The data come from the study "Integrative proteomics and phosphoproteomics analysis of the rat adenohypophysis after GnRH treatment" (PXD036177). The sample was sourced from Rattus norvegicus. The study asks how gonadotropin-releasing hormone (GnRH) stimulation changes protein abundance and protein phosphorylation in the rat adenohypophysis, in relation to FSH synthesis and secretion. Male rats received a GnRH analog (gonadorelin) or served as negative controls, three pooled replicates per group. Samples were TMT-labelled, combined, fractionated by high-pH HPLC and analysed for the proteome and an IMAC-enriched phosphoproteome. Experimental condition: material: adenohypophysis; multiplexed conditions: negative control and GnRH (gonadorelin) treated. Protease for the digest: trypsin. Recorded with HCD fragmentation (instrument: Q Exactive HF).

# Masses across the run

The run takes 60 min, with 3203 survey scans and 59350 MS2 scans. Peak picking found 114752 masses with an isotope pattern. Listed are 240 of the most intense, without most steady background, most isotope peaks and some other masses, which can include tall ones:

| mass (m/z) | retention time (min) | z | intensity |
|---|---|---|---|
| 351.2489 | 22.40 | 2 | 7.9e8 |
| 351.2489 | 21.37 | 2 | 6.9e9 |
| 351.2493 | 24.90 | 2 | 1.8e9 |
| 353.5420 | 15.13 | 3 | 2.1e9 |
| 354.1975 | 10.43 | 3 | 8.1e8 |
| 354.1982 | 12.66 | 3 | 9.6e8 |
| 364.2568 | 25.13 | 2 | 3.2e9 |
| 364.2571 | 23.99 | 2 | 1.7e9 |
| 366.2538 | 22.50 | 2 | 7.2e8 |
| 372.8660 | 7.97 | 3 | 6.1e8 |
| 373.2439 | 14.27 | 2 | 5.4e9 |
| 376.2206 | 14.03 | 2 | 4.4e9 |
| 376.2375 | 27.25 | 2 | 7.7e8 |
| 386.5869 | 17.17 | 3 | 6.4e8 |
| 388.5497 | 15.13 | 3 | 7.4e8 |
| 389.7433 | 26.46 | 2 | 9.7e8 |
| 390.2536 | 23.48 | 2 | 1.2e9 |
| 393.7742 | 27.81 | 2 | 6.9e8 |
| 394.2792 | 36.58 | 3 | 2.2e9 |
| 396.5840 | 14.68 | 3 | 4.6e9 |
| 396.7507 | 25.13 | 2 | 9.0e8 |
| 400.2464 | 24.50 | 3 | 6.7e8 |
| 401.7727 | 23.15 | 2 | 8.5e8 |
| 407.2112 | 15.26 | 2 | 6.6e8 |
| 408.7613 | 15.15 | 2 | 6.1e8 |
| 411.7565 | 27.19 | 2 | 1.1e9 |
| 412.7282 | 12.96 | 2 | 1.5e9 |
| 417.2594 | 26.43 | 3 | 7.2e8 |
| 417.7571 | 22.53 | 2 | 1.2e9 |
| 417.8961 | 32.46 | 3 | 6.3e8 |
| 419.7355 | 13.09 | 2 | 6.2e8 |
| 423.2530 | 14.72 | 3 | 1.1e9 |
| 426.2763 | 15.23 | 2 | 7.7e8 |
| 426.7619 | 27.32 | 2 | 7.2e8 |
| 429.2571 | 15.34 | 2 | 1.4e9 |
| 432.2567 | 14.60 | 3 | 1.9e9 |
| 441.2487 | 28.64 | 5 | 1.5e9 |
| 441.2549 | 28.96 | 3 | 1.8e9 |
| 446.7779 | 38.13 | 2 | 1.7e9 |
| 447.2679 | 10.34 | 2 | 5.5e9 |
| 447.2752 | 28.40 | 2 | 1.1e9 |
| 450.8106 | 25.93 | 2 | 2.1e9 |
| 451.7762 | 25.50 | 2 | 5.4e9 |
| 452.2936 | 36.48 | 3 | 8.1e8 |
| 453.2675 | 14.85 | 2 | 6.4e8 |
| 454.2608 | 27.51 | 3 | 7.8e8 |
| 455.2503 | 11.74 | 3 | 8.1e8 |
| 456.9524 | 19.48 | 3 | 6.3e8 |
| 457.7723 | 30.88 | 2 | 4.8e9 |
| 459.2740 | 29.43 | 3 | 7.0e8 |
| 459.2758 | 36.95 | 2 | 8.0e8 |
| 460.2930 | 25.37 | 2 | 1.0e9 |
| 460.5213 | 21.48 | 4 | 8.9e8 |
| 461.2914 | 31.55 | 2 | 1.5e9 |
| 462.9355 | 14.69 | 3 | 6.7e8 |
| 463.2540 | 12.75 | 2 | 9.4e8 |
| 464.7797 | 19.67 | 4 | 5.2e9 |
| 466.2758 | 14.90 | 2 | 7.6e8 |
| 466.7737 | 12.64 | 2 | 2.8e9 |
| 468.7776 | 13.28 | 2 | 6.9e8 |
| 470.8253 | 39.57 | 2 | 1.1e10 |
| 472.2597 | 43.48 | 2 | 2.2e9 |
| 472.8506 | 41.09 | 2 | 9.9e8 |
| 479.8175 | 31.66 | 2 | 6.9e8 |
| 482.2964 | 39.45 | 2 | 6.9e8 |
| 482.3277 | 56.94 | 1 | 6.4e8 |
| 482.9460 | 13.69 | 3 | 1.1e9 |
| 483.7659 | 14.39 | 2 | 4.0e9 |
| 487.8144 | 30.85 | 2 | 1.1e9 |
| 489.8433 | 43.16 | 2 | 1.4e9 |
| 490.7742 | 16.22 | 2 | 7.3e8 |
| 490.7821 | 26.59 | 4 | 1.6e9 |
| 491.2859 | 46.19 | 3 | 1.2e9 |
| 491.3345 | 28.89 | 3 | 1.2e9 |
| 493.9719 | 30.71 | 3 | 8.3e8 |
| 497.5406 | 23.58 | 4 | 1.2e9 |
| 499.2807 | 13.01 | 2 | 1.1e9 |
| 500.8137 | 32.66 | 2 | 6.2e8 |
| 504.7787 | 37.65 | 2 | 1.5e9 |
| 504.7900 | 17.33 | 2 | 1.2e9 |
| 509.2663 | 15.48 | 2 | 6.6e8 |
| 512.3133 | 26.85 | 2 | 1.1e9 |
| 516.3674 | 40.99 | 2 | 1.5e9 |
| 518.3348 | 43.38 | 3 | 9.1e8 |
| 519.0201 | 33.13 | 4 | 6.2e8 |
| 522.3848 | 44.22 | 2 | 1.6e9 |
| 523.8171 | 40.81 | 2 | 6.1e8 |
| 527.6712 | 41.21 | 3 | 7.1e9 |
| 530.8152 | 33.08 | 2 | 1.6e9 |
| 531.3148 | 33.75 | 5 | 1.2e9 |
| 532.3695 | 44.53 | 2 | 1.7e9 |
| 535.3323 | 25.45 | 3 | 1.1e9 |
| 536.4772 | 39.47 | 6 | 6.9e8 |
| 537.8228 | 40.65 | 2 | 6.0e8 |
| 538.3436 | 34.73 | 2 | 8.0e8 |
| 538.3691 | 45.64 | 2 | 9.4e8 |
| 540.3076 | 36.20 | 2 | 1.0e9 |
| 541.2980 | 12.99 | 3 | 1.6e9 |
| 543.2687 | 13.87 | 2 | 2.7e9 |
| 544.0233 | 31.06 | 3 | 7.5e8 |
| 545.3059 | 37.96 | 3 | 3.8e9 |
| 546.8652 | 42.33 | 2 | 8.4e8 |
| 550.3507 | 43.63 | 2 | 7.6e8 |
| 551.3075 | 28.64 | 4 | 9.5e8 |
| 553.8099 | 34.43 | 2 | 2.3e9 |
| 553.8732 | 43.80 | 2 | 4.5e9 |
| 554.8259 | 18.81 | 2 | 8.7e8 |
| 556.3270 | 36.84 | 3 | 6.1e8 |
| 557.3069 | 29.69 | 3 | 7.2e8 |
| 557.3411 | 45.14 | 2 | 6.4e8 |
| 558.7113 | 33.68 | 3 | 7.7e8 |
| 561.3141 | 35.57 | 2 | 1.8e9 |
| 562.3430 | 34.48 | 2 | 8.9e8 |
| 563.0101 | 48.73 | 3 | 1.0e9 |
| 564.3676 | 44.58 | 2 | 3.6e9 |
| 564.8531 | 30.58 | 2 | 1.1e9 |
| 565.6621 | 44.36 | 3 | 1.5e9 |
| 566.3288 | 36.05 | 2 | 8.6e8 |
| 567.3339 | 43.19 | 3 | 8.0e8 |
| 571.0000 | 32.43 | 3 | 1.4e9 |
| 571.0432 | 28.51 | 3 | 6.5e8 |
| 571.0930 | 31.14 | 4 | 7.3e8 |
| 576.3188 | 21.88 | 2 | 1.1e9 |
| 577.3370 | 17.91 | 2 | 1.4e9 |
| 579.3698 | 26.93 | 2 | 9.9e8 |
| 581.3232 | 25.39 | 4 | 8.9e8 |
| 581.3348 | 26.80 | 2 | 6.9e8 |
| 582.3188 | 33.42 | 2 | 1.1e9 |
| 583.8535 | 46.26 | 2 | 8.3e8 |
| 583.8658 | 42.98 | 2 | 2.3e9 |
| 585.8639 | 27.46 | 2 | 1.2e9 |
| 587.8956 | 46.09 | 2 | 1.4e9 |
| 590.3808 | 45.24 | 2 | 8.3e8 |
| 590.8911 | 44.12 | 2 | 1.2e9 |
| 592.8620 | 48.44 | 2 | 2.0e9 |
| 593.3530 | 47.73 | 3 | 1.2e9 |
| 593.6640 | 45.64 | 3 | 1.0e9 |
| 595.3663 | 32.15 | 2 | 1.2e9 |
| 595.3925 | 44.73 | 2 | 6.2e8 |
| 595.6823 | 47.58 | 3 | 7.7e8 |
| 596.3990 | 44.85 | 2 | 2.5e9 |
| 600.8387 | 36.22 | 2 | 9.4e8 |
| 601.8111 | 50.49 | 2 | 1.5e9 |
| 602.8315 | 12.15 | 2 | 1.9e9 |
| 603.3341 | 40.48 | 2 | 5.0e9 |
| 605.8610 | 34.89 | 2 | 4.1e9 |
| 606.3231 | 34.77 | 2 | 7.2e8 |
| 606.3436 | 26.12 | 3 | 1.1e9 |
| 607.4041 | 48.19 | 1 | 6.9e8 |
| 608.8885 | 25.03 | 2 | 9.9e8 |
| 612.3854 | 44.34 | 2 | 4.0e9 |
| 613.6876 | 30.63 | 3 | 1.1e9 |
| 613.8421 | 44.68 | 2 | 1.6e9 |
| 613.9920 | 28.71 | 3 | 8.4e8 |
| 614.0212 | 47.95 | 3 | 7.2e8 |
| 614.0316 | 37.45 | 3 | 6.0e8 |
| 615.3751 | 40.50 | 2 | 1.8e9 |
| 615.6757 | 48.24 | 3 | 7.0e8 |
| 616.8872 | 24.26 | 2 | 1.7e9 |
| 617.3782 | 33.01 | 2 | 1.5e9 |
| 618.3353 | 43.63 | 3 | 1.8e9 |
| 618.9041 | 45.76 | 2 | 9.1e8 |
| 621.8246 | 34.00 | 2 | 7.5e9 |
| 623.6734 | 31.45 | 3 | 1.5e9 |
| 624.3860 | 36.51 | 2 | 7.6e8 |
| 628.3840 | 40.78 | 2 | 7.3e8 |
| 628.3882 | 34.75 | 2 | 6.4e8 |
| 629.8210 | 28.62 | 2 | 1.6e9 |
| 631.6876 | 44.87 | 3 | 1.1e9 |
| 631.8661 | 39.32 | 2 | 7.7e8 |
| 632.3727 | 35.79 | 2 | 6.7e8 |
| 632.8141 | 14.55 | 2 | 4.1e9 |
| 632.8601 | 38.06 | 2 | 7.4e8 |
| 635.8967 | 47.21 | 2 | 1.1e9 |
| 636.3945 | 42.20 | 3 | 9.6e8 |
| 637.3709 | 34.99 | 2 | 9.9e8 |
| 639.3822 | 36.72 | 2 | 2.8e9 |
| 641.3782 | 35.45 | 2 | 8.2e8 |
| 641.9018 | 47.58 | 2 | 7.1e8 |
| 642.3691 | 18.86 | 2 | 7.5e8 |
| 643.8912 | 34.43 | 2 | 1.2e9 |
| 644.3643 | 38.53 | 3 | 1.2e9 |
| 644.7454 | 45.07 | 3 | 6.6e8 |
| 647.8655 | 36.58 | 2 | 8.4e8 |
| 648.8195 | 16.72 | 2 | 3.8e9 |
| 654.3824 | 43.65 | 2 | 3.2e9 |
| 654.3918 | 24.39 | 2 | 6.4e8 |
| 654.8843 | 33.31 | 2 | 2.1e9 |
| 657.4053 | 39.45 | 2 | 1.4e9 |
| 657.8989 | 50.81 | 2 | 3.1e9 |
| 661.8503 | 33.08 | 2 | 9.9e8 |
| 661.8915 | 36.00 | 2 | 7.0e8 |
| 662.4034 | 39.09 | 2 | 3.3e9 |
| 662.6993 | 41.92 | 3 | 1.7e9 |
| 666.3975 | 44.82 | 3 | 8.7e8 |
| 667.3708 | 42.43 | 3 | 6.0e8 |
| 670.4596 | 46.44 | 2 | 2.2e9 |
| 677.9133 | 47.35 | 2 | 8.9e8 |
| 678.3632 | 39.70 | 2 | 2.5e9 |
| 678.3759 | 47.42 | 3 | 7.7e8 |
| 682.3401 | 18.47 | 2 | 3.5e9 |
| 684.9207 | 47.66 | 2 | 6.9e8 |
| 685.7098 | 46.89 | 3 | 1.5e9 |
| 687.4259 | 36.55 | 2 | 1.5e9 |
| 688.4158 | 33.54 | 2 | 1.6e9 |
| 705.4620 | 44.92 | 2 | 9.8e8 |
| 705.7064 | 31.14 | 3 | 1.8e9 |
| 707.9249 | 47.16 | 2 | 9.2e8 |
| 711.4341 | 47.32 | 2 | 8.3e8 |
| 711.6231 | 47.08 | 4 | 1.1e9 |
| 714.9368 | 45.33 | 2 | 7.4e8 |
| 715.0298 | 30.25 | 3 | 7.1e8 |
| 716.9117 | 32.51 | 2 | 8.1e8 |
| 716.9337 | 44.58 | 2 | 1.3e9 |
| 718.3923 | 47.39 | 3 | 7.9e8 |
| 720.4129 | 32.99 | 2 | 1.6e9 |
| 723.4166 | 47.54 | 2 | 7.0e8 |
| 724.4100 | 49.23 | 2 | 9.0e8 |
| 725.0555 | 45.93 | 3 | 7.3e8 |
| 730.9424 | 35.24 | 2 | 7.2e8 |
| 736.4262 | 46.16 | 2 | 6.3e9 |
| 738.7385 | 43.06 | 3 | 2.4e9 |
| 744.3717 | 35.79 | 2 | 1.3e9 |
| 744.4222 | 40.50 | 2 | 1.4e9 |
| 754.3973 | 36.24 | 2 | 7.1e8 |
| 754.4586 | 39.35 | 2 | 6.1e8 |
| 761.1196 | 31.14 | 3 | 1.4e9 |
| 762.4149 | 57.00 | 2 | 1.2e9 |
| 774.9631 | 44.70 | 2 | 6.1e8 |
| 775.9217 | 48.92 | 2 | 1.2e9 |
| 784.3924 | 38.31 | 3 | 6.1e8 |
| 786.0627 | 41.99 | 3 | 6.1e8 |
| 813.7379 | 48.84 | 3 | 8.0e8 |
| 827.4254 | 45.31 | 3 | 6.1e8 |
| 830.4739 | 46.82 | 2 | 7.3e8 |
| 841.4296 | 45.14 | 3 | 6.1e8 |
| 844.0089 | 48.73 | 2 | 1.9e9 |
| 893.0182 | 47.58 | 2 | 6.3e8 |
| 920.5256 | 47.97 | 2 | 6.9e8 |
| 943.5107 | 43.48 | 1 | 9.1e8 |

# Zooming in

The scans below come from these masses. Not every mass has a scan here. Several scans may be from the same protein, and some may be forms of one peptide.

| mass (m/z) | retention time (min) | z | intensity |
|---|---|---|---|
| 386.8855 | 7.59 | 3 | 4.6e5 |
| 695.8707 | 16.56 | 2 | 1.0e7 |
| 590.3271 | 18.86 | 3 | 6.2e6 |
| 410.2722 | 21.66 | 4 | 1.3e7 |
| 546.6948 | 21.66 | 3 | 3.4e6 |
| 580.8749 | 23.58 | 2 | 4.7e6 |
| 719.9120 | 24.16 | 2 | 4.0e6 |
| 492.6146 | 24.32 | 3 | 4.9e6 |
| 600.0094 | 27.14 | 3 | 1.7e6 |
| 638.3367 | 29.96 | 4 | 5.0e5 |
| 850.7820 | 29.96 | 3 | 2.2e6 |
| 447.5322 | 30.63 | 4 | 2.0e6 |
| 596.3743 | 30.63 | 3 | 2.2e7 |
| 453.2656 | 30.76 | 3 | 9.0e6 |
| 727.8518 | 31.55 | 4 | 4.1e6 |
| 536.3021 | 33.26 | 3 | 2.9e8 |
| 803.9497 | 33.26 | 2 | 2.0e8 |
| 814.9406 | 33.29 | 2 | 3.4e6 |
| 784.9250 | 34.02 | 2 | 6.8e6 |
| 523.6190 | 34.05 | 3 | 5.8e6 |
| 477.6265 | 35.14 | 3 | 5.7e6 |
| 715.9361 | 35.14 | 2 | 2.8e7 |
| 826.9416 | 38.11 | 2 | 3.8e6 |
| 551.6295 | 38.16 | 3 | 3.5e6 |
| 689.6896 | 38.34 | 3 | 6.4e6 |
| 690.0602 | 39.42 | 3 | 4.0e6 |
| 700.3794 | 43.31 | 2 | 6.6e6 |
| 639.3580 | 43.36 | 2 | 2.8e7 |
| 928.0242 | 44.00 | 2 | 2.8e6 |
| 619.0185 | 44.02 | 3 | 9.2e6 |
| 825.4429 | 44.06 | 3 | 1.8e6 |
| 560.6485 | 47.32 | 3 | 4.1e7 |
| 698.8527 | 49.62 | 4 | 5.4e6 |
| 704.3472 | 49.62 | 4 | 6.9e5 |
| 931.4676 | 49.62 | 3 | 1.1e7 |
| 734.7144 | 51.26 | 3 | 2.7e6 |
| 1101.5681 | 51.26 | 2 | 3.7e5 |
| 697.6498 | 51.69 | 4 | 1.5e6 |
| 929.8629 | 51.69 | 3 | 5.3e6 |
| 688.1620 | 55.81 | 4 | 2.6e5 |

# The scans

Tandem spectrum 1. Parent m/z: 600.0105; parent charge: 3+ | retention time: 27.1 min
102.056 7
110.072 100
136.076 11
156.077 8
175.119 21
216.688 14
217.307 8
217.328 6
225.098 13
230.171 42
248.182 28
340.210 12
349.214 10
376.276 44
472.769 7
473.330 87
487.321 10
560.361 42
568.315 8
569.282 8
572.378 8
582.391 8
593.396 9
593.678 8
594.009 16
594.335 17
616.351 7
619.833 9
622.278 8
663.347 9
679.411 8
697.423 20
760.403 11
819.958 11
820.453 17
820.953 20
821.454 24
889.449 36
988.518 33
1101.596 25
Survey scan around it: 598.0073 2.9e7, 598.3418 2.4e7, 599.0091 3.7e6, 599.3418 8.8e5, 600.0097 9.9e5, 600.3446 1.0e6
Interpretation: [TMT6plex]-VESASGEVLHSPK[TMT6plex] [confident, 99%]
Ion assignments: 110.072 (immonium H), 473.330 (y_2), 376.276 (y_1), 230.171 (intact tag), 560.361 (y_3), 889.449 (b_7), 988.518 (b_8), 1101.596 (b_9), 697.423 (y_4), 594.335 (p-NH3+++), 594.009 (p-H2O+++), 225.098 (internal HS), 340.210 (y_4-H2O++), 760.403 (b_6), 349.214 (y_4++), 663.347 (b_11++), 619.833 (b_10++), 679.411 (y_4-H2O), 102.056 (immonium E), 616.351 (b_4)

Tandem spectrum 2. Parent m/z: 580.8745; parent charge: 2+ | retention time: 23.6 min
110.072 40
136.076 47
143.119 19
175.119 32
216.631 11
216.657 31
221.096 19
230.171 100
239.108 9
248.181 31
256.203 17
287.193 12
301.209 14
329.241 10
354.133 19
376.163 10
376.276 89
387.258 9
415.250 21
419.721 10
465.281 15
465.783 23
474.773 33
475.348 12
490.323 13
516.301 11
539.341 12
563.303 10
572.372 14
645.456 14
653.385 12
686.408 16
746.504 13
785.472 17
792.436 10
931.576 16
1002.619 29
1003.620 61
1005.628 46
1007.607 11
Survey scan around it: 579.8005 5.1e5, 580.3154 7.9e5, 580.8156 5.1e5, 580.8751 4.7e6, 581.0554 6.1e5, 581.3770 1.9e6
Interpretation: [TMT6plex]-GQTGLVK[TMT6plex] [confident, 98%]
Ion assignments: 230.171 (intact tag), 376.276 (y_1), 415.250 (b_2), 785.472 (b_6), 686.408 (b_5), 572.372 (p-NH3++), 645.456 (y_4), 746.504 (y_5), 475.348 (y_2), 287.193 (b_1), 516.301 (b_3), 387.258 (a_2)

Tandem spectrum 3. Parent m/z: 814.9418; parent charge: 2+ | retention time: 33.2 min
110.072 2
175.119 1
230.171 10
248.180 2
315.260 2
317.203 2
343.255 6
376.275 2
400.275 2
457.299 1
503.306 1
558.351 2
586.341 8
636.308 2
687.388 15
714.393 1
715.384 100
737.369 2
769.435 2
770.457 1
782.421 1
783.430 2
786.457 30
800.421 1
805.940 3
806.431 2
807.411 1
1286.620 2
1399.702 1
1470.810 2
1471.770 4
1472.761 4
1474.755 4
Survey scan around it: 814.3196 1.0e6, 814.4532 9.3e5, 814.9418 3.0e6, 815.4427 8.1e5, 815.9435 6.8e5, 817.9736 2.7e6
Interpretation: [TMT6plex]-LGGEEVSVAC[Carbamidomethyl]K[TMT6plex] with a sodium ion in place of a proton (+21.982 Da); the site is not settled [tentative, 40%]
Ion assignments: 230.171 (intact tag), 586.341 (b_4), 343.255 (b_1), 805.940 (p-H2O++), 806.431 (p-NH3++), 376.275 (y_1), 1286.620 (y_10), 315.260 (a_1), 400.275 (b_2), 737.369 (b_5), 457.299 (b_3)

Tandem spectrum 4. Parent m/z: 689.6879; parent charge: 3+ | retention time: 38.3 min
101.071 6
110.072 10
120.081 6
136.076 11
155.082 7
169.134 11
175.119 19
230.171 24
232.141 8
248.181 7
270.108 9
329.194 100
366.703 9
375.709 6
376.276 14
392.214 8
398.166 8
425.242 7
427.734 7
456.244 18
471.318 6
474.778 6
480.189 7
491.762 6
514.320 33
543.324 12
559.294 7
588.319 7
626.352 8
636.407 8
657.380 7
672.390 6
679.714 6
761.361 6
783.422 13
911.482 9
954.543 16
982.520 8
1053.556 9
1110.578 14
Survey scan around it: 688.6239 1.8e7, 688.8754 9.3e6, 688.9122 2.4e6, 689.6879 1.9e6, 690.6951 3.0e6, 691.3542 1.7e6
Interpretation: [TMT6plex]-VGQPGDAGAAGPVAPLC[Trioxidation]PGR [fairly confident, 90%]
Ion assignments: 329.194 (y_3), 514.320 (b_3), 230.171 (intact tag), 175.119 (y_1), 1110.578 (b_11), 783.422 (b_6), 270.108 (internal PGD), 1053.556 (b_10), 911.482 (b_8), 232.141 (y_2), 982.520 (b_9), 398.166 (internal QPGD), 480.189 (y_4), 155.082 (internal PG), 761.361 (y_7), 101.071 (immonium Q)

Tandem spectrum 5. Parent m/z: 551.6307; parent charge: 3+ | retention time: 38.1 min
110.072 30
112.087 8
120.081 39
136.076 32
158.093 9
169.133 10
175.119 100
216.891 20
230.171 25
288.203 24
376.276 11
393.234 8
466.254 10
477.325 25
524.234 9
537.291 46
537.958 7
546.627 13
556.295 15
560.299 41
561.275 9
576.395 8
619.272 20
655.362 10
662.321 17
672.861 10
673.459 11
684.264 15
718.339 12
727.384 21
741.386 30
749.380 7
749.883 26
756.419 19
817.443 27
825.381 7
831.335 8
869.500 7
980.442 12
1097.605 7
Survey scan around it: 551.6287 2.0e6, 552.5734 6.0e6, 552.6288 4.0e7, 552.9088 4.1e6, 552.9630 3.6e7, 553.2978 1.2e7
Interpretation: [TMT6plex]-NC[Carbamidomethyl]DVFDPVTK[TMT6plex] [fairly confident, 85%]
Ion assignments: 120.081 (immonium F), 230.171 (intact tag), 477.325 (y_2), 619.272 (b_3), 718.339 (b_4), 980.442 (b_6), 376.276 (y_1), 576.395 (y_3)

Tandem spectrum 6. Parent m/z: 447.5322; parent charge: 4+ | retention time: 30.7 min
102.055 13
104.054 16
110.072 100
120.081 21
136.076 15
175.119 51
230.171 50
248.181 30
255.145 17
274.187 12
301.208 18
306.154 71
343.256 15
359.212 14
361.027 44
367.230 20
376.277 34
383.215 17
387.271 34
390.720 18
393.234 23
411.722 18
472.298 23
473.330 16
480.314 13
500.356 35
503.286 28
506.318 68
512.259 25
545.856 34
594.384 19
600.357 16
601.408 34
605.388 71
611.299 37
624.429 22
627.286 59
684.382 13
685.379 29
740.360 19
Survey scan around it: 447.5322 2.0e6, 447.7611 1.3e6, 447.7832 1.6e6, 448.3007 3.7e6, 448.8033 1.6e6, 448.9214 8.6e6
Interpretation: [TMT6plex]-EIQPPYK[TMT6plex]PK[TMT6plex] [fairly confident, 90%]
Ion assignments: 230.171 (intact tag), 376.277 (y_1), 545.856 (y_5++), 472.298 (b_2), 594.384 (y_6++), 600.357 (b_3), 473.330 (y_2), 136.076 (immonium Y), 359.212 (b_1), 102.055 (immonium E)
Another precursor seems to contribute: [TMT6plex]-HEDMTLLVR (3+), giving 175.119 (y_1), 274.187 (y_2), 387.271 (y_3), 500.356 (y_4), 601.408 (y_5), 611.299 (b_3)

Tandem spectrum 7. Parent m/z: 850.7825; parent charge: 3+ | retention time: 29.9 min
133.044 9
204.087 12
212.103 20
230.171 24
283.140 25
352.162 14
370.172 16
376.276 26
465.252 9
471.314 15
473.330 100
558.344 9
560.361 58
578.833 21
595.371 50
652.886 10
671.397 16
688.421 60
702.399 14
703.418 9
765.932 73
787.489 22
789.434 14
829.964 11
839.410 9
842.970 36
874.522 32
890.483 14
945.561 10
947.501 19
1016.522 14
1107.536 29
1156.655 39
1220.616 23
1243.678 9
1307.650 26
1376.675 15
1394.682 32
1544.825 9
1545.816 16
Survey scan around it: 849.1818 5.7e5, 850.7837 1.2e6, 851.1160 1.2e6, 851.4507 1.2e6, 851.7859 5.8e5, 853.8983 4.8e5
Interpretation: [TMT6plex]-QISGSSTGC[Carbamidomethyl]LSSPNASVQSPK[TMT6plex] [confident, 99%]
Ion assignments: 473.330 (y_2), 688.421 (y_4), 560.361 (y_3), 1156.655 (y_9), 1394.682 (b_12), 874.522 (y_6), 1107.536 (b_9), 376.276 (y_1), 1307.650 (b_11), 283.140 (internal PNA), 230.171 (intact tag), 1220.616 (b_10), 787.489 (y_5), 578.833 (y_9++), 212.103 (internal PN), 947.501 (b_8), 370.172 (internal SPNA), 671.397 (y_4-NH3), 1376.675 (b_12-H2O), 471.314 (b_2), 890.483 (b_7), 789.434 (b_6), 702.399 (b_5), 945.561 (y_7), 133.044 (immonium C(cam)), 1243.678 (y_10), 558.344 (b_3)

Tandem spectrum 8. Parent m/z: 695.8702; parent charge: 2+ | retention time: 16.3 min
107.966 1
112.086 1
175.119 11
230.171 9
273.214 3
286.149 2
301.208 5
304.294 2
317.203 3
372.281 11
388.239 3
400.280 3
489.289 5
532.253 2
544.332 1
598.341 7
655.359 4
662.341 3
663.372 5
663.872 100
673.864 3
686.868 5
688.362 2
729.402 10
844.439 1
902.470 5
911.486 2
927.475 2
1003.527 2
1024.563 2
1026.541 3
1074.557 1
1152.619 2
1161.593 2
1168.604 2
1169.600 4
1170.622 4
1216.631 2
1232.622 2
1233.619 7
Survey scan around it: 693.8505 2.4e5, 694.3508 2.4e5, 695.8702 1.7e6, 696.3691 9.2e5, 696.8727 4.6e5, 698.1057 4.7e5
Interpretation: [TMT6plex]-AVM[Oxidation]DQANLQR [confident, 99%]
Ion assignments: 663.872 (p-CH4SO++), 372.281 (a_2), 175.119 (y_1), 729.402 (y_6), 230.171 (intact tag), 598.341 (b_4-CH4SO), 301.208 (b_1), 686.868 (p-H2O++), 400.280 (b_2), 273.214 (a_1), 662.341 (b_4), 1026.541 (y_9-CH4SO), 927.475 (y_8-CH4SO), 911.486 (b_7-CH4SO), 286.149 (y_2-NH3), 1152.619 (b_9-CH4SO), 1216.631 (b_9), 1024.563 (b_8-CH4SO), 112.086 (immonium R-NH3), 844.439 (y_7)

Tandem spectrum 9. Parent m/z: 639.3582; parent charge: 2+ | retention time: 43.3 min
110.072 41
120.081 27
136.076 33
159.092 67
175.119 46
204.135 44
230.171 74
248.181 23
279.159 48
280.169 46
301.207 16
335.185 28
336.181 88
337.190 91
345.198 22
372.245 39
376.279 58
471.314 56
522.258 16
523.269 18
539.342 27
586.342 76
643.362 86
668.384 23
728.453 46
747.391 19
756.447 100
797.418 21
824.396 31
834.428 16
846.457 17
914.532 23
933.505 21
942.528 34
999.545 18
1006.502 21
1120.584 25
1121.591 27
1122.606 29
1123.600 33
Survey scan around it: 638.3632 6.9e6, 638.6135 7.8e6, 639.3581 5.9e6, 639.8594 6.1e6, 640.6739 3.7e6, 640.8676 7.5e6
Interpretation: [TMT6plex]-DMTLGSVLGR [leaning, 80%]
Ion assignments: 230.171 (intact tag), 175.119 (y_1), 345.198 (b_1), 933.505 (b_7), 747.391 (b_5), 834.428 (b_6)

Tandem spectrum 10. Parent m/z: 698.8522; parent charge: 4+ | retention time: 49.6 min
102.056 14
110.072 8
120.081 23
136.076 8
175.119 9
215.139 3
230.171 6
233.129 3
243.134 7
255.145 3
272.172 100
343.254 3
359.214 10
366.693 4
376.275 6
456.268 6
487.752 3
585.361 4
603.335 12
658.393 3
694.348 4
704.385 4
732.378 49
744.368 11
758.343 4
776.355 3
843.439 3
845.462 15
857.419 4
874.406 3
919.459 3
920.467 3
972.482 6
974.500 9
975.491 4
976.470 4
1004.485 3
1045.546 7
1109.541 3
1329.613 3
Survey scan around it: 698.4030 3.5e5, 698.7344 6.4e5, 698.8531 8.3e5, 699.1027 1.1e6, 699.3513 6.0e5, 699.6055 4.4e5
Interpretation: [TMT6plex]-EPFELEAFYTNLHEVPYPDPR [confident, 99%]
Ion assignments: 272.172 (y_2), 732.378 (b_4), 120.081 (immonium F), 845.462 (b_5), 102.056 (immonium E), 603.335 (b_3), 744.368 (y_6), 359.214 (b_1), 974.500 (b_6), 175.119 (y_1), 110.072 (immonium H), 136.076 (immonium Y), 243.134 (internal EL), 1045.546 (b_7), 972.482 (y_8), 230.171 (intact tag), 456.268 (b_2), 704.385 (a_4), 694.348 (p-H2O++++), 255.145 (y_2-NH3), 215.139 (internal EL-CO), 1109.541 (y_9), 843.439 (y_7)

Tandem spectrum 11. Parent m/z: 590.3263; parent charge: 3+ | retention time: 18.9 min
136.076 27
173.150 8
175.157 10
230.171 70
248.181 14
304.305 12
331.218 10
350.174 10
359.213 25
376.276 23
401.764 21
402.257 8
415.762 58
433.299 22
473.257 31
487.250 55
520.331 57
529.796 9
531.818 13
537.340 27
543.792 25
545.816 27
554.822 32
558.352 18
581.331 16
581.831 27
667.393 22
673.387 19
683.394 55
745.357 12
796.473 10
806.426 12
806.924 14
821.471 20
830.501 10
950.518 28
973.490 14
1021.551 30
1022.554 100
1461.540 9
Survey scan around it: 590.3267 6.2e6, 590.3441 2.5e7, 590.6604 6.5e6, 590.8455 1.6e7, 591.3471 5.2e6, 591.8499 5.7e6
Interpretation: [TMT6plex]-RENTNEIYSGK[TMT6plex] [confident, 99%]
Ion assignments: 230.171 (intact tag), 520.331 (y_3), 487.250 (b_6++), 683.394 (y_4), 1021.551 (y_7-H2O), 136.076 (immonium Y), 543.792 (b_7++), 376.276 (y_1), 433.299 (y_2), 973.490 (b_6), 796.473 (y_5)

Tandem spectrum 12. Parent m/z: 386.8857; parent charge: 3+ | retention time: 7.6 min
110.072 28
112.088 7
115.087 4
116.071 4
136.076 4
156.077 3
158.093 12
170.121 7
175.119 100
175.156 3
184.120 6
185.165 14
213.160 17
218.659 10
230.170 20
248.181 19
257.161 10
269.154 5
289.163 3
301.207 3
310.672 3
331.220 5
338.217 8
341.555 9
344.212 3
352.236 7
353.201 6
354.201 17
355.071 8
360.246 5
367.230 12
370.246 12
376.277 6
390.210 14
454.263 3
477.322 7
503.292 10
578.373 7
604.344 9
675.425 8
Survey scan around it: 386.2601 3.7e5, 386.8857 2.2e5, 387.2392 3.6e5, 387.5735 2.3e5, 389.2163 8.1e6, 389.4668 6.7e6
Interpretation: [TMT6plex]-HSTTLTNR [confident, 99%]
Ion assignments: 175.119 (y_1), 110.072 (immonium H), 230.170 (intact tag), 390.210 (y_3), 367.230 (b_1), 158.093 (y_1-NH3), 503.292 (y_4), 604.344 (y_5), 112.088 (immonium R-NH3), 353.201 (y_6++), 184.120 (b_1++), 269.154 (b_3-H2O++), 289.163 (y_2), 454.263 (b_2)

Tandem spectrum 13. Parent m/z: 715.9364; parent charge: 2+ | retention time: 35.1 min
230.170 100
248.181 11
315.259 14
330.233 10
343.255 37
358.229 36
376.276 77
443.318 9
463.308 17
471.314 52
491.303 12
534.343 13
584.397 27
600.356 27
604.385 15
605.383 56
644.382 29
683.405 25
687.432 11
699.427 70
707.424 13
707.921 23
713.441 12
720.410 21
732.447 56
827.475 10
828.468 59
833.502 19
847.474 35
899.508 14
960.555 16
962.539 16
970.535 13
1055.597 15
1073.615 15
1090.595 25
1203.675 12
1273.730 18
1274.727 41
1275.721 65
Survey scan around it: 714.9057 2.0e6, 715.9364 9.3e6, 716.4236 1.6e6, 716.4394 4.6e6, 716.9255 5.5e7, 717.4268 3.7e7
Interpretation: [TMT6plex]-QILN[Deamidated]QIDK[TMT6plex] [confident, 99%]
Ion assignments: 230.170 (intact tag), 376.276 (y_1), 699.427 (b_4), 732.447 (y_4), 471.314 (b_2), 358.229 (b_1), 847.474 (y_5), 584.397 (b_3), 960.555 (y_6), 1055.597 (b_7), 604.385 (y_3), 707.424 (p-NH3++), 491.303 (y_2), 330.233 (a_1), 827.475 (b_5), 443.318 (a_2)

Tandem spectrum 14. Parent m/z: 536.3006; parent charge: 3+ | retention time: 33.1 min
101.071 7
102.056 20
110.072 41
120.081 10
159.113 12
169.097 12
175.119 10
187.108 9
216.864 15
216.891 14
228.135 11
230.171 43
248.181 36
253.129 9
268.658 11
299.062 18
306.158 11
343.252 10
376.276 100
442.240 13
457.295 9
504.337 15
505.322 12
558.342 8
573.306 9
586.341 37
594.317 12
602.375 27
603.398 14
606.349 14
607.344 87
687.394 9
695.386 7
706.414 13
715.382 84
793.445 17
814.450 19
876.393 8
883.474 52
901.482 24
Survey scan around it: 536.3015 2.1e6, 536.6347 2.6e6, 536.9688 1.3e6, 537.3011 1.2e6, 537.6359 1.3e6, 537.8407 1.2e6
Interpretation: [TMT6plex]-LGGEEVSVAC[Carbamidomethyl]K[TMT6plex] [confident, 99%]
Ion assignments: 376.276 (y_1), 607.344 (y_3), 715.382 (b_5), 883.474 (b_7-H2O), 230.171 (intact tag), 586.341 (b_4), 901.482 (b_7), 102.056 (immonium E), 814.450 (b_6), 793.445 (y_5), 706.414 (y_4), 159.113 (internal VS-CO), 169.097 (internal VS-H2O), 268.658 (y_2++), 343.252 (b_1), 187.108 (internal VS), 457.295 (b_3), 558.342 (a_4)

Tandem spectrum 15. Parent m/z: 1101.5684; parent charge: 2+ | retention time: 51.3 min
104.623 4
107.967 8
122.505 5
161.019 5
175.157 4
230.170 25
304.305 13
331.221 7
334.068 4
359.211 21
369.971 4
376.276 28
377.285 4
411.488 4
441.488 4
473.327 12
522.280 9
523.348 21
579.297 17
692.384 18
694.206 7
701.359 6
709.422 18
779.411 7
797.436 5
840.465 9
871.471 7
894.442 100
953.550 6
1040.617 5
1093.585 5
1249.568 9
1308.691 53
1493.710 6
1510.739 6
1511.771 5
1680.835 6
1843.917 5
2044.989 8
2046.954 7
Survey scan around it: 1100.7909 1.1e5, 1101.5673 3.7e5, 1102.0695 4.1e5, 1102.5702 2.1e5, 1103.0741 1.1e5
Interpretation: [TMT6plex]-EYGISDPEEIMWFK[TMT6plex] [confident, 99%]
Ion assignments: 894.442 (b_6), 1308.691 (y_8), 376.276 (y_1), 230.170 (intact tag), 359.211 (b_1), 523.348 (y_2), 692.384 (b_4), 709.422 (y_3), 579.297 (b_3), 522.280 (b_2), 1249.568 (b_9), 840.465 (y_4), 331.221 (a_1), 779.411 (b_5), 1493.710 (b_11), 1510.739 (y_10), 953.550 (y_5), 1680.835 (y_12), 1843.917 (y_13)

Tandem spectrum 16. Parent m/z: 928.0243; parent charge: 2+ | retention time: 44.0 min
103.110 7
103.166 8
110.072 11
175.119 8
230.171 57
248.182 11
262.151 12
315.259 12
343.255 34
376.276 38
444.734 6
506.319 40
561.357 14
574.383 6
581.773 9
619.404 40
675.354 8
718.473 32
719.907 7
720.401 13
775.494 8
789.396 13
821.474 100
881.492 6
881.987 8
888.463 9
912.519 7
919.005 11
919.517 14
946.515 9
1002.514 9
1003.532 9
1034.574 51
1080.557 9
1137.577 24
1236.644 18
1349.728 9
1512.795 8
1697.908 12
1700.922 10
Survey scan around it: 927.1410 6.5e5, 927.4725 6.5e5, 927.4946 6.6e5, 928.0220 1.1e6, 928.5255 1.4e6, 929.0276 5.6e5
Interpretation: [TMT6plex]-LYIVGGSDPYGQK[TMT6plex] [confident, 99%]
Ion assignments: 821.474 (y_5), 230.171 (intact tag), 1034.574 (b_8), 506.319 (b_2), 619.404 (b_3), 376.276 (y_1), 343.255 (b_1), 718.473 (b_4), 1137.577 (y_9), 1236.644 (y_10), 919.517 (p-NH3++), 561.357 (y_3), 315.259 (a_1), 1349.728 (y_11), 1080.557 (y_8), 775.494 (b_5), 1512.795 (y_12)

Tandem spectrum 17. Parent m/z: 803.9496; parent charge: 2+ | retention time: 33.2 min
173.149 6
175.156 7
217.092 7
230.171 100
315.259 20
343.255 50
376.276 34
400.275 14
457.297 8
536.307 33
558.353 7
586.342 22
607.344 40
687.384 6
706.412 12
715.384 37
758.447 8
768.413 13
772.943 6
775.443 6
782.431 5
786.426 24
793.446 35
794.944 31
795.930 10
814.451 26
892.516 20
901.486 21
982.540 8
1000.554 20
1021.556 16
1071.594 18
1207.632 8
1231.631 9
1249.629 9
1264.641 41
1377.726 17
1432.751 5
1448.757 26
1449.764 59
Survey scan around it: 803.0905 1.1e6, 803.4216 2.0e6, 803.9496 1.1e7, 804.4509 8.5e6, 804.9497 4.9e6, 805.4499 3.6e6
Same neutral mass as scan 14, in a different charge state and at about the same time. Shared peaks include scan 14's b_4, b_5, b_6, b_7, y_1, y_3, y_4 and y_5.
Interpretation: [TMT6plex]-LGGEEVSVAC[Carbamidomethyl]K[TMT6plex] [confident, 99%]
Ion assignments: 230.171 (intact tag), 343.255 (b_1), 1264.641 (y_10), 607.344 (y_3), 715.384 (b_5), 793.446 (y_5), 376.276 (y_1), 536.307 (y_2), 794.944 (p-H2O++), 814.451 (b_6), 586.342 (b_4), 901.486 (b_7), 315.259 (a_1), 892.516 (y_6), 1000.554 (b_8), 1071.594 (b_9), 1021.556 (y_7), 400.275 (b_2), 706.412 (y_4), 1231.631 (b_10), 457.297 (b_3), 1207.632 (y_9), 982.540 (b_8-H2O), 687.384 (a_5), 775.443 (y_5-H2O)

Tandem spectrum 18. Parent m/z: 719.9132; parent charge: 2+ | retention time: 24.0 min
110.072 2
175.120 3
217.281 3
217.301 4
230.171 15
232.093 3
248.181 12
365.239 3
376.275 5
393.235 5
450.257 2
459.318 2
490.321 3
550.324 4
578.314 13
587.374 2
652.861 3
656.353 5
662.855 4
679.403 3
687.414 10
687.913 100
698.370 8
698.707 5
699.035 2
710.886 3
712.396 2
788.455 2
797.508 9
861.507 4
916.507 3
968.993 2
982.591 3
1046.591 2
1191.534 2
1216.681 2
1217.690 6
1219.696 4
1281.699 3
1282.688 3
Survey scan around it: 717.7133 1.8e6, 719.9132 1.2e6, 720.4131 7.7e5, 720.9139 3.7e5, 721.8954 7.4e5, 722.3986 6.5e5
Interpretation: [TMT6plex]-YGQPIQM[Oxidation]K[TMT6plex] [confident, 99%]
Ion assignments: 687.913 (p-CH4SO++), 230.171 (intact tag), 578.314 (b_3), 797.508 (y_5-CH4SO), 393.235 (b_1), 376.275 (y_1), 550.324 (a_3), 861.507 (y_5), 982.591 (y_7-CH4SO), 365.239 (a_1), 916.507 (b_6), 450.257 (b_2), 788.455 (b_5), 459.318 (y_2-CH4SO), 587.374 (y_3-CH4SO), 1046.591 (y_7)

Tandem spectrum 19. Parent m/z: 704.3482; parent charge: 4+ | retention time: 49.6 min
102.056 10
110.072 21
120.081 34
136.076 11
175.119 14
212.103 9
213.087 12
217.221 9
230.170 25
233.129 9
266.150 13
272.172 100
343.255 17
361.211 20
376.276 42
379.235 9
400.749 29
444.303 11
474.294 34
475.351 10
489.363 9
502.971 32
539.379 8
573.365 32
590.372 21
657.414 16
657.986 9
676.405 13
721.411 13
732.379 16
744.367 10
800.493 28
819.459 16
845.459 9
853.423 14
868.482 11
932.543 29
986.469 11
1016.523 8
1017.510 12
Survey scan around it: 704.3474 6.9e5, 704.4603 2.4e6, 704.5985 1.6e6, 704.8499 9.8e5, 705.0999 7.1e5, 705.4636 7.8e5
Interpretation: [TMT6plex]-EPFELEAFYTNLHEVPYPDPR, carrying a sodium ion in place of a proton (+21.982 Da) at an undetermined site [tentative, 40%]
Ion assignments: 272.172 (y_2), 120.081 (immonium F), 230.170 (intact tag), 110.072 (immonium H), 732.379 (b_4), 175.119 (y_1), 986.469 (b_14++), 136.076 (immonium Y), 744.367 (y_6), 102.056 (immonium E), 845.459 (b_5)

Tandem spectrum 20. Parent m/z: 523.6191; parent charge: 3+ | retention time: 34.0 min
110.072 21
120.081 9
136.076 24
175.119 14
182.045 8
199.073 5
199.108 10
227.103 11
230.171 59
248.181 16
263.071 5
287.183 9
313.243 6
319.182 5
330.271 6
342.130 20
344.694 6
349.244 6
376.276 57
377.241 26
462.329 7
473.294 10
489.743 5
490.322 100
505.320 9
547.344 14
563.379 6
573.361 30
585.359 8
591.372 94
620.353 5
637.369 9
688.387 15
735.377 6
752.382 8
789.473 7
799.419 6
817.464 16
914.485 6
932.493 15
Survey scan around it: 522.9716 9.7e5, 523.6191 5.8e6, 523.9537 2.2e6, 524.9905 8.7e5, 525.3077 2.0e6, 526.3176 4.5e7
Interpretation: [TMT6plex]-FITPEDM[Oxidation]NK[TMT6plex] [confident, 99%]
Ion assignments: 490.322 (b_2), 591.372 (b_3), 230.171 (intact tag), 376.276 (y_1), 573.361 (b_3-H2O), 377.241 (b_1), 342.130 (internal PED), 817.464 (b_5), 688.387 (y_4-CH4SO), 932.493 (b_6), 227.103 (internal PE), 199.108 (internal TP), 473.294 (y_2-NH3), 120.081 (immonium F), 287.183 (y_3-CH4SO++), 752.382 (y_4), 462.329 (a_2), 789.473 (a_5), 563.379 (a_3), 914.485 (b_6-H2O), 349.244 (a_1), 489.743 (y_6++), 319.182 (y_3++), 263.071 (internal DM[Oxidation])

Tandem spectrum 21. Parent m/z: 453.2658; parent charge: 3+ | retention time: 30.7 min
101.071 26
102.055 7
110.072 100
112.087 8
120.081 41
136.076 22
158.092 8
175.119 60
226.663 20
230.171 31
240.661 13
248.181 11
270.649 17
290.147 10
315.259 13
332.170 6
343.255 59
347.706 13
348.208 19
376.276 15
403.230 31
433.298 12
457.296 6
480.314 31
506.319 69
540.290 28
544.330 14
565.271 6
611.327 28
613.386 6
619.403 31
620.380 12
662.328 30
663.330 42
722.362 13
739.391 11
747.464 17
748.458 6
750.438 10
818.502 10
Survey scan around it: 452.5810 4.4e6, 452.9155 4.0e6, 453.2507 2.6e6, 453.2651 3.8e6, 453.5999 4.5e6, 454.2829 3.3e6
Interpretation: [TMT6plex]-IYIQAHIDR [confident, 99%]
Ion assignments: 110.072 (immonium H), 506.319 (b_2), 175.119 (y_1), 343.255 (b_1), 230.171 (intact tag), 403.230 (y_3), 619.403 (b_3), 540.290 (y_4), 611.327 (y_5), 101.071 (immonium Q), 136.076 (immonium Y), 747.464 (b_4), 270.649 (y_4++), 722.362 (y_6-NH3), 315.259 (a_1), 739.391 (y_6), 290.147 (y_2), 818.502 (b_5), 158.092 (y_1-NH3), 112.087 (immonium R-NH3)

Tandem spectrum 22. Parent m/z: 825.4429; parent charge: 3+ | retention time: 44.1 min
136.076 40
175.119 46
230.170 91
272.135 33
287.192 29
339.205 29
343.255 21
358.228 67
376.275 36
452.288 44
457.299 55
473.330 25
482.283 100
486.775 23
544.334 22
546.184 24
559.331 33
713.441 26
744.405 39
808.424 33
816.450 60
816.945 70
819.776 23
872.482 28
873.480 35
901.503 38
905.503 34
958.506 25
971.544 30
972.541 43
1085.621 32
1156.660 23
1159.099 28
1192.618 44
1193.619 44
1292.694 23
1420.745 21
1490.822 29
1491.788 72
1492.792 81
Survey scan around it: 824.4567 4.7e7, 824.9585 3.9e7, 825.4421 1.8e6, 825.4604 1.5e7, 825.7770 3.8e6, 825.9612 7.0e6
Interpretation: [TMT6plex]-LTDYINANYVDGYNRPK[TMT6plex] [fairly confident, 90%]
Ion assignments: 482.283 (y_6++), 230.170 (intact tag), 136.076 (immonium Y), 376.275 (y_1), 559.331 (b_3), 473.330 (y_2), 958.506 (y_14++), 819.776 (p-NH3+++), 343.255 (b_1)

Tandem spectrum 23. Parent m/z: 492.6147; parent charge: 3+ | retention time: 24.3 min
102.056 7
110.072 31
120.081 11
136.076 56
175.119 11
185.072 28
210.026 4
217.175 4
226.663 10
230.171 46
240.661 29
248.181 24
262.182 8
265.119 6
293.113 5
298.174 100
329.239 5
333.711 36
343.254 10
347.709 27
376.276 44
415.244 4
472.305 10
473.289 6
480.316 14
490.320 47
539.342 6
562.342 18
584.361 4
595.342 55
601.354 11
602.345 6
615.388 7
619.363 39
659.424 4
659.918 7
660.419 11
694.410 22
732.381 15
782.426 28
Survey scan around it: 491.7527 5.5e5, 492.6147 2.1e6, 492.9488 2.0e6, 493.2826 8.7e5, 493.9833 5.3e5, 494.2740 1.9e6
Interpretation: [TMT6plex]-LHDVYENK[TMT6plex] [confident, 99%]
Ion assignments: 298.174 (b_3++), 136.076 (immonium Y), 595.342 (b_3), 490.320 (y_2), 230.171 (intact tag), 376.276 (y_1), 619.363 (y_3), 110.072 (immonium H), 240.661 (b_2++), 782.426 (y_4), 347.709 (b_4++), 694.410 (b_4), 480.316 (b_2), 601.354 (y_3-H2O), 343.254 (b_1), 102.056 (immonium E), 265.119 (internal YE-CO), 473.289 (y_2-NH3), 293.113 (internal YE)

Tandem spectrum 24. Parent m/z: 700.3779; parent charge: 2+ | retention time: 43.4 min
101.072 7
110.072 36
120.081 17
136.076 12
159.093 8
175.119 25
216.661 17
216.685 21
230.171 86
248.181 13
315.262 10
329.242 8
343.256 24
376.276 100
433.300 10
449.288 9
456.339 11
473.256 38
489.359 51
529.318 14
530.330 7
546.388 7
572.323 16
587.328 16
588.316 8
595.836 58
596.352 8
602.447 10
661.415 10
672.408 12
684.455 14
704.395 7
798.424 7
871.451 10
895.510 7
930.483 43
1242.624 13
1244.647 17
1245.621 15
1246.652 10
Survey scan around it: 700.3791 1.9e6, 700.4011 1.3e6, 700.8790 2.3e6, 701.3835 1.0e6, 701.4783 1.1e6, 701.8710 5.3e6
Interpretation: [TMT6plex]-IADFGMC[Carbamidomethyl]K[TMT6plex] [tentative, 45%]; else [TMT6plex]-LADFGMC[Carbamidomethyl]K[TMT6plex] [tentative, 45%]
These differ only by I and L, which have the same mass.
Ion assignments for the first candidate: 376.276 (y_1), 230.171 (intact tag), 343.256 (b_1), 120.081 (immonium F), 529.318 (b_3), 871.451 (y_5), 315.262 (a_1)

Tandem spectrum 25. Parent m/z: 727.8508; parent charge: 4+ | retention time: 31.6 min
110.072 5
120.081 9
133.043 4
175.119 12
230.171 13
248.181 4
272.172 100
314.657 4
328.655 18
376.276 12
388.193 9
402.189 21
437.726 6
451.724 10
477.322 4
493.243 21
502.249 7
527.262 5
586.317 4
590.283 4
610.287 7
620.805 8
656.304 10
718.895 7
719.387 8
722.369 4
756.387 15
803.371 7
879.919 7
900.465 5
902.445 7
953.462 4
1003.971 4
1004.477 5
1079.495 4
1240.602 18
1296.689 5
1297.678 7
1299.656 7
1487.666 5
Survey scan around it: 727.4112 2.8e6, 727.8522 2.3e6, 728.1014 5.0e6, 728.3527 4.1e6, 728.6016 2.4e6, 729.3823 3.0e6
Interpretation: [TMT6plex]-C[Carbamidomethyl]HEFVTFSC[Carbamidomethyl]PGADK[TMT6plex]GPASDDPR [fairly confident, 90%]
Ion assignments: 272.172 (y_2), 493.243 (b_6-H2O++), 402.189 (b_4++), 328.655 (b_3++), 756.387 (y_13++), 230.171 (intact tag), 175.119 (y_1), 451.724 (b_5++), 656.304 (b_3), 120.081 (immonium F), 502.249 (b_6++), 803.371 (b_4), 879.919 (y_15++), 902.445 (b_5), 610.287 (b_8-H2O++), 1004.477 (y_17++ 13C), 110.072 (immonium H), 527.262 (b_2), 133.043 (immonium C(cam)), 953.462 (y_16++), 1003.971 (y_17++), 586.317 (y_9++)

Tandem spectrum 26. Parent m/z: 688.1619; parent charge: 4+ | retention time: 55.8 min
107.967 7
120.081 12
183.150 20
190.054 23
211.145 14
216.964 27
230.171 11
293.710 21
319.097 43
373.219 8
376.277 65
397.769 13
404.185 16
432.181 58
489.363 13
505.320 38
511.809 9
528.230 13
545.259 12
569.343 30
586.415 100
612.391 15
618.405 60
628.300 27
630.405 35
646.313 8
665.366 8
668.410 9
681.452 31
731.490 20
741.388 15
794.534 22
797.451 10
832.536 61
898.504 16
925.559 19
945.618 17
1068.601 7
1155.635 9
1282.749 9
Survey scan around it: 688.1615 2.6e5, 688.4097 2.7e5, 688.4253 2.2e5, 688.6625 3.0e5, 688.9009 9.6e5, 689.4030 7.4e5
Interpretation: [TMT6plex]-VISTPPTPIFPISDDIGAIPIK[TMT6plex] [fairly confident, 90%]
Ion assignments: 586.415 (y_3), 376.277 (y_1), 630.405 (b_4), 293.710 (y_3++), 925.559 (b_7), 612.391 (b_4-H2O), 489.363 (y_2), 528.230 (internal PISDD), 120.081 (immonium F), 230.171 (intact tag)
Another precursor seems to contribute: [TMT6plex]-LAPAVLLSGLTEVPVPTR (3+), giving 373.219 (y_3), 569.343 (y_5), 668.410 (y_6), 681.452 (b_5), 794.534 (b_6), 797.451 (y_7), 898.504 (y_8), 1155.635 (y_11)

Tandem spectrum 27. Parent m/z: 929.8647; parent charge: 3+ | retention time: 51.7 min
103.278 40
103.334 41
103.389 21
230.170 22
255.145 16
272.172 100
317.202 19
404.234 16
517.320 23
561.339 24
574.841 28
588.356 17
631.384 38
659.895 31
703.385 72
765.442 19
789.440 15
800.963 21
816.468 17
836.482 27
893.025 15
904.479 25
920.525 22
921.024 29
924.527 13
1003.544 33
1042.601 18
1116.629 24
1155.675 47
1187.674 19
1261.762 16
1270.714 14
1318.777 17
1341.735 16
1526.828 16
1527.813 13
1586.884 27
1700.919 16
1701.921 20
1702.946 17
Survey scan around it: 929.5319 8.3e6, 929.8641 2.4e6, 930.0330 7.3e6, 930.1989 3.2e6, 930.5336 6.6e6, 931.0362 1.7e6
Interpretation: [TMT6plex]-K[TMT6plex]TPESFLGPNAALVDLDSLVSR [fairly confident, 90%]
Ion assignments: 631.384 (b_7++), 1003.544 (y_9), 659.895 (b_8++), 574.841 (b_6++), 836.482 (b_12++), 904.479 (y_8), 561.339 (y_5), 1116.629 (y_10), 230.170 (intact tag), 800.963 (b_11++), 1187.674 (y_11), 765.442 (b_10++), 1318.777 (b_8), 1526.828 (y_15), 1261.762 (b_7), 893.025 (b_13++), 789.440 (y_7)

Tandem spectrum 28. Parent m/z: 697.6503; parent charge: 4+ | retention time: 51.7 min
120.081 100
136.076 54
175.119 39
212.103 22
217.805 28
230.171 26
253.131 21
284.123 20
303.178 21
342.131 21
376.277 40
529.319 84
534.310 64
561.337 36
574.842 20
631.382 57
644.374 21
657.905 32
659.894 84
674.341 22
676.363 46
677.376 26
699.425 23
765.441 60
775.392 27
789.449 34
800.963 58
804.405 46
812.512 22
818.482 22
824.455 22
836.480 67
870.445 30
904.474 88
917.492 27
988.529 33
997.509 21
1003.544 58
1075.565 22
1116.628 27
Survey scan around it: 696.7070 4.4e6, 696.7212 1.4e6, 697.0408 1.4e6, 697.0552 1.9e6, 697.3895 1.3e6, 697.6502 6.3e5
Same neutral mass as scan 27, at another charge and at about the same time. Recurring here: scan 27's b_10++, b_11++, b_12++, y_5, y_7, y_8, y_9 and y_10.
Interpretation: [TMT6plex]-K[TMT6plex]TPESFLGPNAALVDLDSLVSR [confident, 99%]
Ion assignments: 120.081 (immonium F), 904.474 (y_8), 659.894 (b_8++), 836.480 (b_12++), 765.441 (b_10++), 1003.544 (y_9), 800.963 (b_11++), 631.382 (b_7++), 676.363 (y_6), 175.119 (y_1), 561.337 (y_5), 789.449 (y_7), 1116.628 (y_10), 230.171 (intact tag), 212.103 (internal PN), 574.842 (b_6++)

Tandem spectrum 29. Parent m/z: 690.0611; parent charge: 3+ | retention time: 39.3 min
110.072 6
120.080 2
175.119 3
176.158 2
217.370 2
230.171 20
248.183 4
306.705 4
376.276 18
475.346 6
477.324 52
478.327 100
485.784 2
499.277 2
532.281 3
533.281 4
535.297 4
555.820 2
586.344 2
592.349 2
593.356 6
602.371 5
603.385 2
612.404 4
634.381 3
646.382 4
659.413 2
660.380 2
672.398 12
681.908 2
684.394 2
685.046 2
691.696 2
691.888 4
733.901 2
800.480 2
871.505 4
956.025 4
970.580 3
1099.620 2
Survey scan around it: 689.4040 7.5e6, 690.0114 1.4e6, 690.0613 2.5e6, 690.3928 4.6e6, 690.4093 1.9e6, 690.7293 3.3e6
Interpretation: [TMT6plex]-IK[TMT6plex]EEMETFPEK[TMT6plex] [fairly confident, 90%]
Ion assignments: 230.171 (intact tag), 376.276 (y_1), 602.371 (y_3), 684.394 (p-NH3+++), 660.380 (b_7++), 733.901 (b_8++), 120.080 (immonium F)

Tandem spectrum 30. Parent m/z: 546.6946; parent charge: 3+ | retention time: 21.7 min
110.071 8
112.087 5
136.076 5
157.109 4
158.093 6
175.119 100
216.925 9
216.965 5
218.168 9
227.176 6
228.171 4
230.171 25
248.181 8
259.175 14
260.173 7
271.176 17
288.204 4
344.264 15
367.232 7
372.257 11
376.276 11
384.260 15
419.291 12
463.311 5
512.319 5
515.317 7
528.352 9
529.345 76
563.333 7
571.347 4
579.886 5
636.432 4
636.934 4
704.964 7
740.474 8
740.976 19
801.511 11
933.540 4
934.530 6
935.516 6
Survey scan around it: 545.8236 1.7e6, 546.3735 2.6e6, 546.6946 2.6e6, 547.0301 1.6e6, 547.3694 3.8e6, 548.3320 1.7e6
Interpretation: [TMT6plex]-HLK[TMT6plex]PLQSK[TMT6plex] [fairly confident, 90%]
Ion assignments: 230.171 (intact tag), 419.291 (b_3++), 376.276 (y_1), 801.511 (y_5), 110.071 (immonium H), 367.232 (b_1), 579.886 (y_6++), 463.311 (y_2), 636.934 (y_7++ 13C), 636.432 (y_7++)

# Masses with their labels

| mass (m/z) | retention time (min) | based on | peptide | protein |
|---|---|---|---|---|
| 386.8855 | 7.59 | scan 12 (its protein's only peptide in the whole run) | [TMT6plex]-HSTTLTNR | Rfxank (rests on one peptide) |
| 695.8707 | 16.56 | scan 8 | [TMT6plex]-AVM[Oxidation]DQANLQR | Hspa4l |
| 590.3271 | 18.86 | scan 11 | [TMT6plex]-RENTNEIYSGK[TMT6plex] | Itgb1 |
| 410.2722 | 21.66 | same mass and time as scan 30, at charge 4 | [TMT6plex]-HLK[TMT6plex]PLQSK[TMT6plex] | Acox1 |
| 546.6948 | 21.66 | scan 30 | [TMT6plex]-HLK[TMT6plex]PLQSK[TMT6plex] | Acox1 |
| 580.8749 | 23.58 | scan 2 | [TMT6plex]-GQTGLVK[TMT6plex] | Brsk2 (or a close relative) |
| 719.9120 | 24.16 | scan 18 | [TMT6plex]-YGQPIQM[Oxidation]K[TMT6plex] | Hspa4l |
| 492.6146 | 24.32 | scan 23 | [TMT6plex]-LHDVYENK[TMT6plex] | Brsk2 (or a close relative) |
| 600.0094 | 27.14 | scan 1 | [TMT6plex]-VESASGEVLHSPK[TMT6plex] | Ahsg |
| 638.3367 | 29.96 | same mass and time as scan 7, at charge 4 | [TMT6plex]-QISGSSTGC[Carbamidomethyl]LSSPNASVQSPK[TMT6plex] | Ivns1abp |
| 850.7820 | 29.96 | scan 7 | [TMT6plex]-QISGSSTGC[Carbamidomethyl]LSSPNASVQSPK[TMT6plex] | Ivns1abp |
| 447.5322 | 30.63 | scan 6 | [TMT6plex]-EIQPPYK[TMT6plex]PK[TMT6plex] | Prkcb |
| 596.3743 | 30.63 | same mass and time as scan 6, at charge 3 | [TMT6plex]-EIQPPYK[TMT6plex]PK[TMT6plex] | Prkcb |
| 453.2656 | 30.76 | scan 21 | [TMT6plex]-IYIQAHIDR | Prkcb |
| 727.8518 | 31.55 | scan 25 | [TMT6plex]-C[Carbamidomethyl]HEFVTFSC[Carbamidomethyl]PGADK[TMT6plex]GPASDDPR | Prkcb |
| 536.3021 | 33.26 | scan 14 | [TMT6plex]-LGGEEVSVAC[Carbamidomethyl]K[TMT6plex] | Ahsg |
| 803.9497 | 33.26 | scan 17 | [TMT6plex]-LGGEEVSVAC[Carbamidomethyl]K[TMT6plex] | Ahsg |
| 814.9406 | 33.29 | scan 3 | [TMT6plex]-LGGEEVSVAC[Carbamidomethyl]K[TMT6plex] and a sodium ion in place of a proton (+21.982 Da), position not fixed by the fragments (only a guess) | Ahsg, if the peptide is right |
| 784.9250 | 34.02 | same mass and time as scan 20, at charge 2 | [TMT6plex]-FITPEDM[Oxidation]NK[TMT6plex] | Hspa4l |
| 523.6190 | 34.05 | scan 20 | [TMT6plex]-FITPEDM[Oxidation]NK[TMT6plex] | Hspa4l |
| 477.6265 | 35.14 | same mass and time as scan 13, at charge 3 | [TMT6plex]-QILN[Deamidated]QIDK[TMT6plex] | Ahsg |
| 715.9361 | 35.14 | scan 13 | [TMT6plex]-QILN[Deamidated]QIDK[TMT6plex] | Ahsg |
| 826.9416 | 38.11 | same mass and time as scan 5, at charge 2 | [TMT6plex]-NC[Carbamidomethyl]DVFDPVTK[TMT6plex] | Ivns1abp |
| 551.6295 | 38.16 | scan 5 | [TMT6plex]-NC[Carbamidomethyl]DVFDPVTK[TMT6plex] | Ivns1abp |
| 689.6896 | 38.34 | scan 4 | [TMT6plex]-VGQPGDAGAAGPVAPLC[Trioxidation]PGR | Ahsg |
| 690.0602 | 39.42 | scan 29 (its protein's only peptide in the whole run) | [TMT6plex]-IK[TMT6plex]EEMETFPEK[TMT6plex] | Psmg4 (rests on one peptide) |
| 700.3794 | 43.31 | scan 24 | [TMT6plex]-IADFGMC[Carbamidomethyl]K[TMT6plex] (I or L uncertain) | Prkcb (or a close relative) |
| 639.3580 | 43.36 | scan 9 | [TMT6plex]-DMTLGSVLGR (uncertain) | Acox1, if the peptide is right |
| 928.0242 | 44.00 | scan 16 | [TMT6plex]-LYIVGGSDPYGQK[TMT6plex] | Ivns1abp |
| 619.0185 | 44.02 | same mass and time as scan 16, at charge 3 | [TMT6plex]-LYIVGGSDPYGQK[TMT6plex] | Ivns1abp |
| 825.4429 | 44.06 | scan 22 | [TMT6plex]-LTDYINANYVDGYNRPK[TMT6plex] | Ptprz1 |
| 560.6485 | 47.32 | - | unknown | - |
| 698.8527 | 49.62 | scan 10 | [TMT6plex]-EPFELEAFYTNLHEVPYPDPR | Hspa4l |
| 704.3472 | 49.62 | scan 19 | [TMT6plex]-EPFELEAFYTNLHEVPYPDPR and a sodium ion in place of a proton (+21.982 Da), position not fixed by the fragments (only a guess) | Hspa4l, if the peptide is right |
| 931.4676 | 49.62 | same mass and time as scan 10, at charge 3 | [TMT6plex]-EPFELEAFYTNLHEVPYPDPR | Hspa4l |
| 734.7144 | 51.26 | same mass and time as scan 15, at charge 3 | [TMT6plex]-EYGISDPEEIMWFK[TMT6plex] | Acox1 |
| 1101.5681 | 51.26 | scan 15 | [TMT6plex]-EYGISDPEEIMWFK[TMT6plex] | Acox1 |
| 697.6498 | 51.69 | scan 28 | [TMT6plex]-K[TMT6plex]TPESFLGPNAALVDLDSLVSR | Epn1 |
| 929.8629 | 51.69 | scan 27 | [TMT6plex]-K[TMT6plex]TPESFLGPNAALVDLDSLVSR | Epn1 |
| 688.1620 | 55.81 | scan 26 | [TMT6plex]-VISTPPTPIFPISDDIGAIPIK[TMT6plex] | Ptprz1 |

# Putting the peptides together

- Scans 1, 4, 13, 14 and 17: 4 peptides of Alpha-2-HS-glycoprotein (Ahsg, P24090). These scans cover residues 58-65, 238-248 and 314-346 of its 352 residues. Scan 3 may belong here too.
- Scans 2 and 23: 2 peptides of Serine/threonine-protein kinase BRSK2 (Brsk2, D3ZML2). These scans cover residues 29-35 and 82-89 of its 735 residues. Each could also come from a close relative.
- Scans 5, 7 and 16: 3 peptides of Influenza virus NS1A binding protein (Predicted), isoform CRA_b (Ivns1abp, A6ICS0). These scans cover residues 266-286, 465-477 and 481-490 of its 642 residues.
- Scans 6, 21, 24 and 25: 4 peptides of Protein kinase C beta type (Prkcb, P68403). These scans cover residues 78-99, 162-170, 482-489 and 612-620 of its 671 residues. 1 of the peptides could also come from a close relative.
- Scans 8, 10, 18 and 20: 4 peptides of Heat shock 70 kDa protein 4L (Hspa4l, F7F2F3). These scans cover residues 502-511, 617-637, 821-829 and 863-870 of its 1017 residues. Scan 19 may belong here too.
- Scans 15 and 30: 2 peptides of Peroxisomal acyl-coenzyme A oxidase 1 (Acox1, P07872). These scans cover residues 76-89 and 653-660 of its 661 residues. Scan 9 may belong here too.
- Scans 22 and 26: 2 peptides of Receptor-type tyrosine-protein phosphatase zeta (Ptprz1, Q62656). These scans cover residues 1682-1703 and 1780-1796 of its 2316 residues.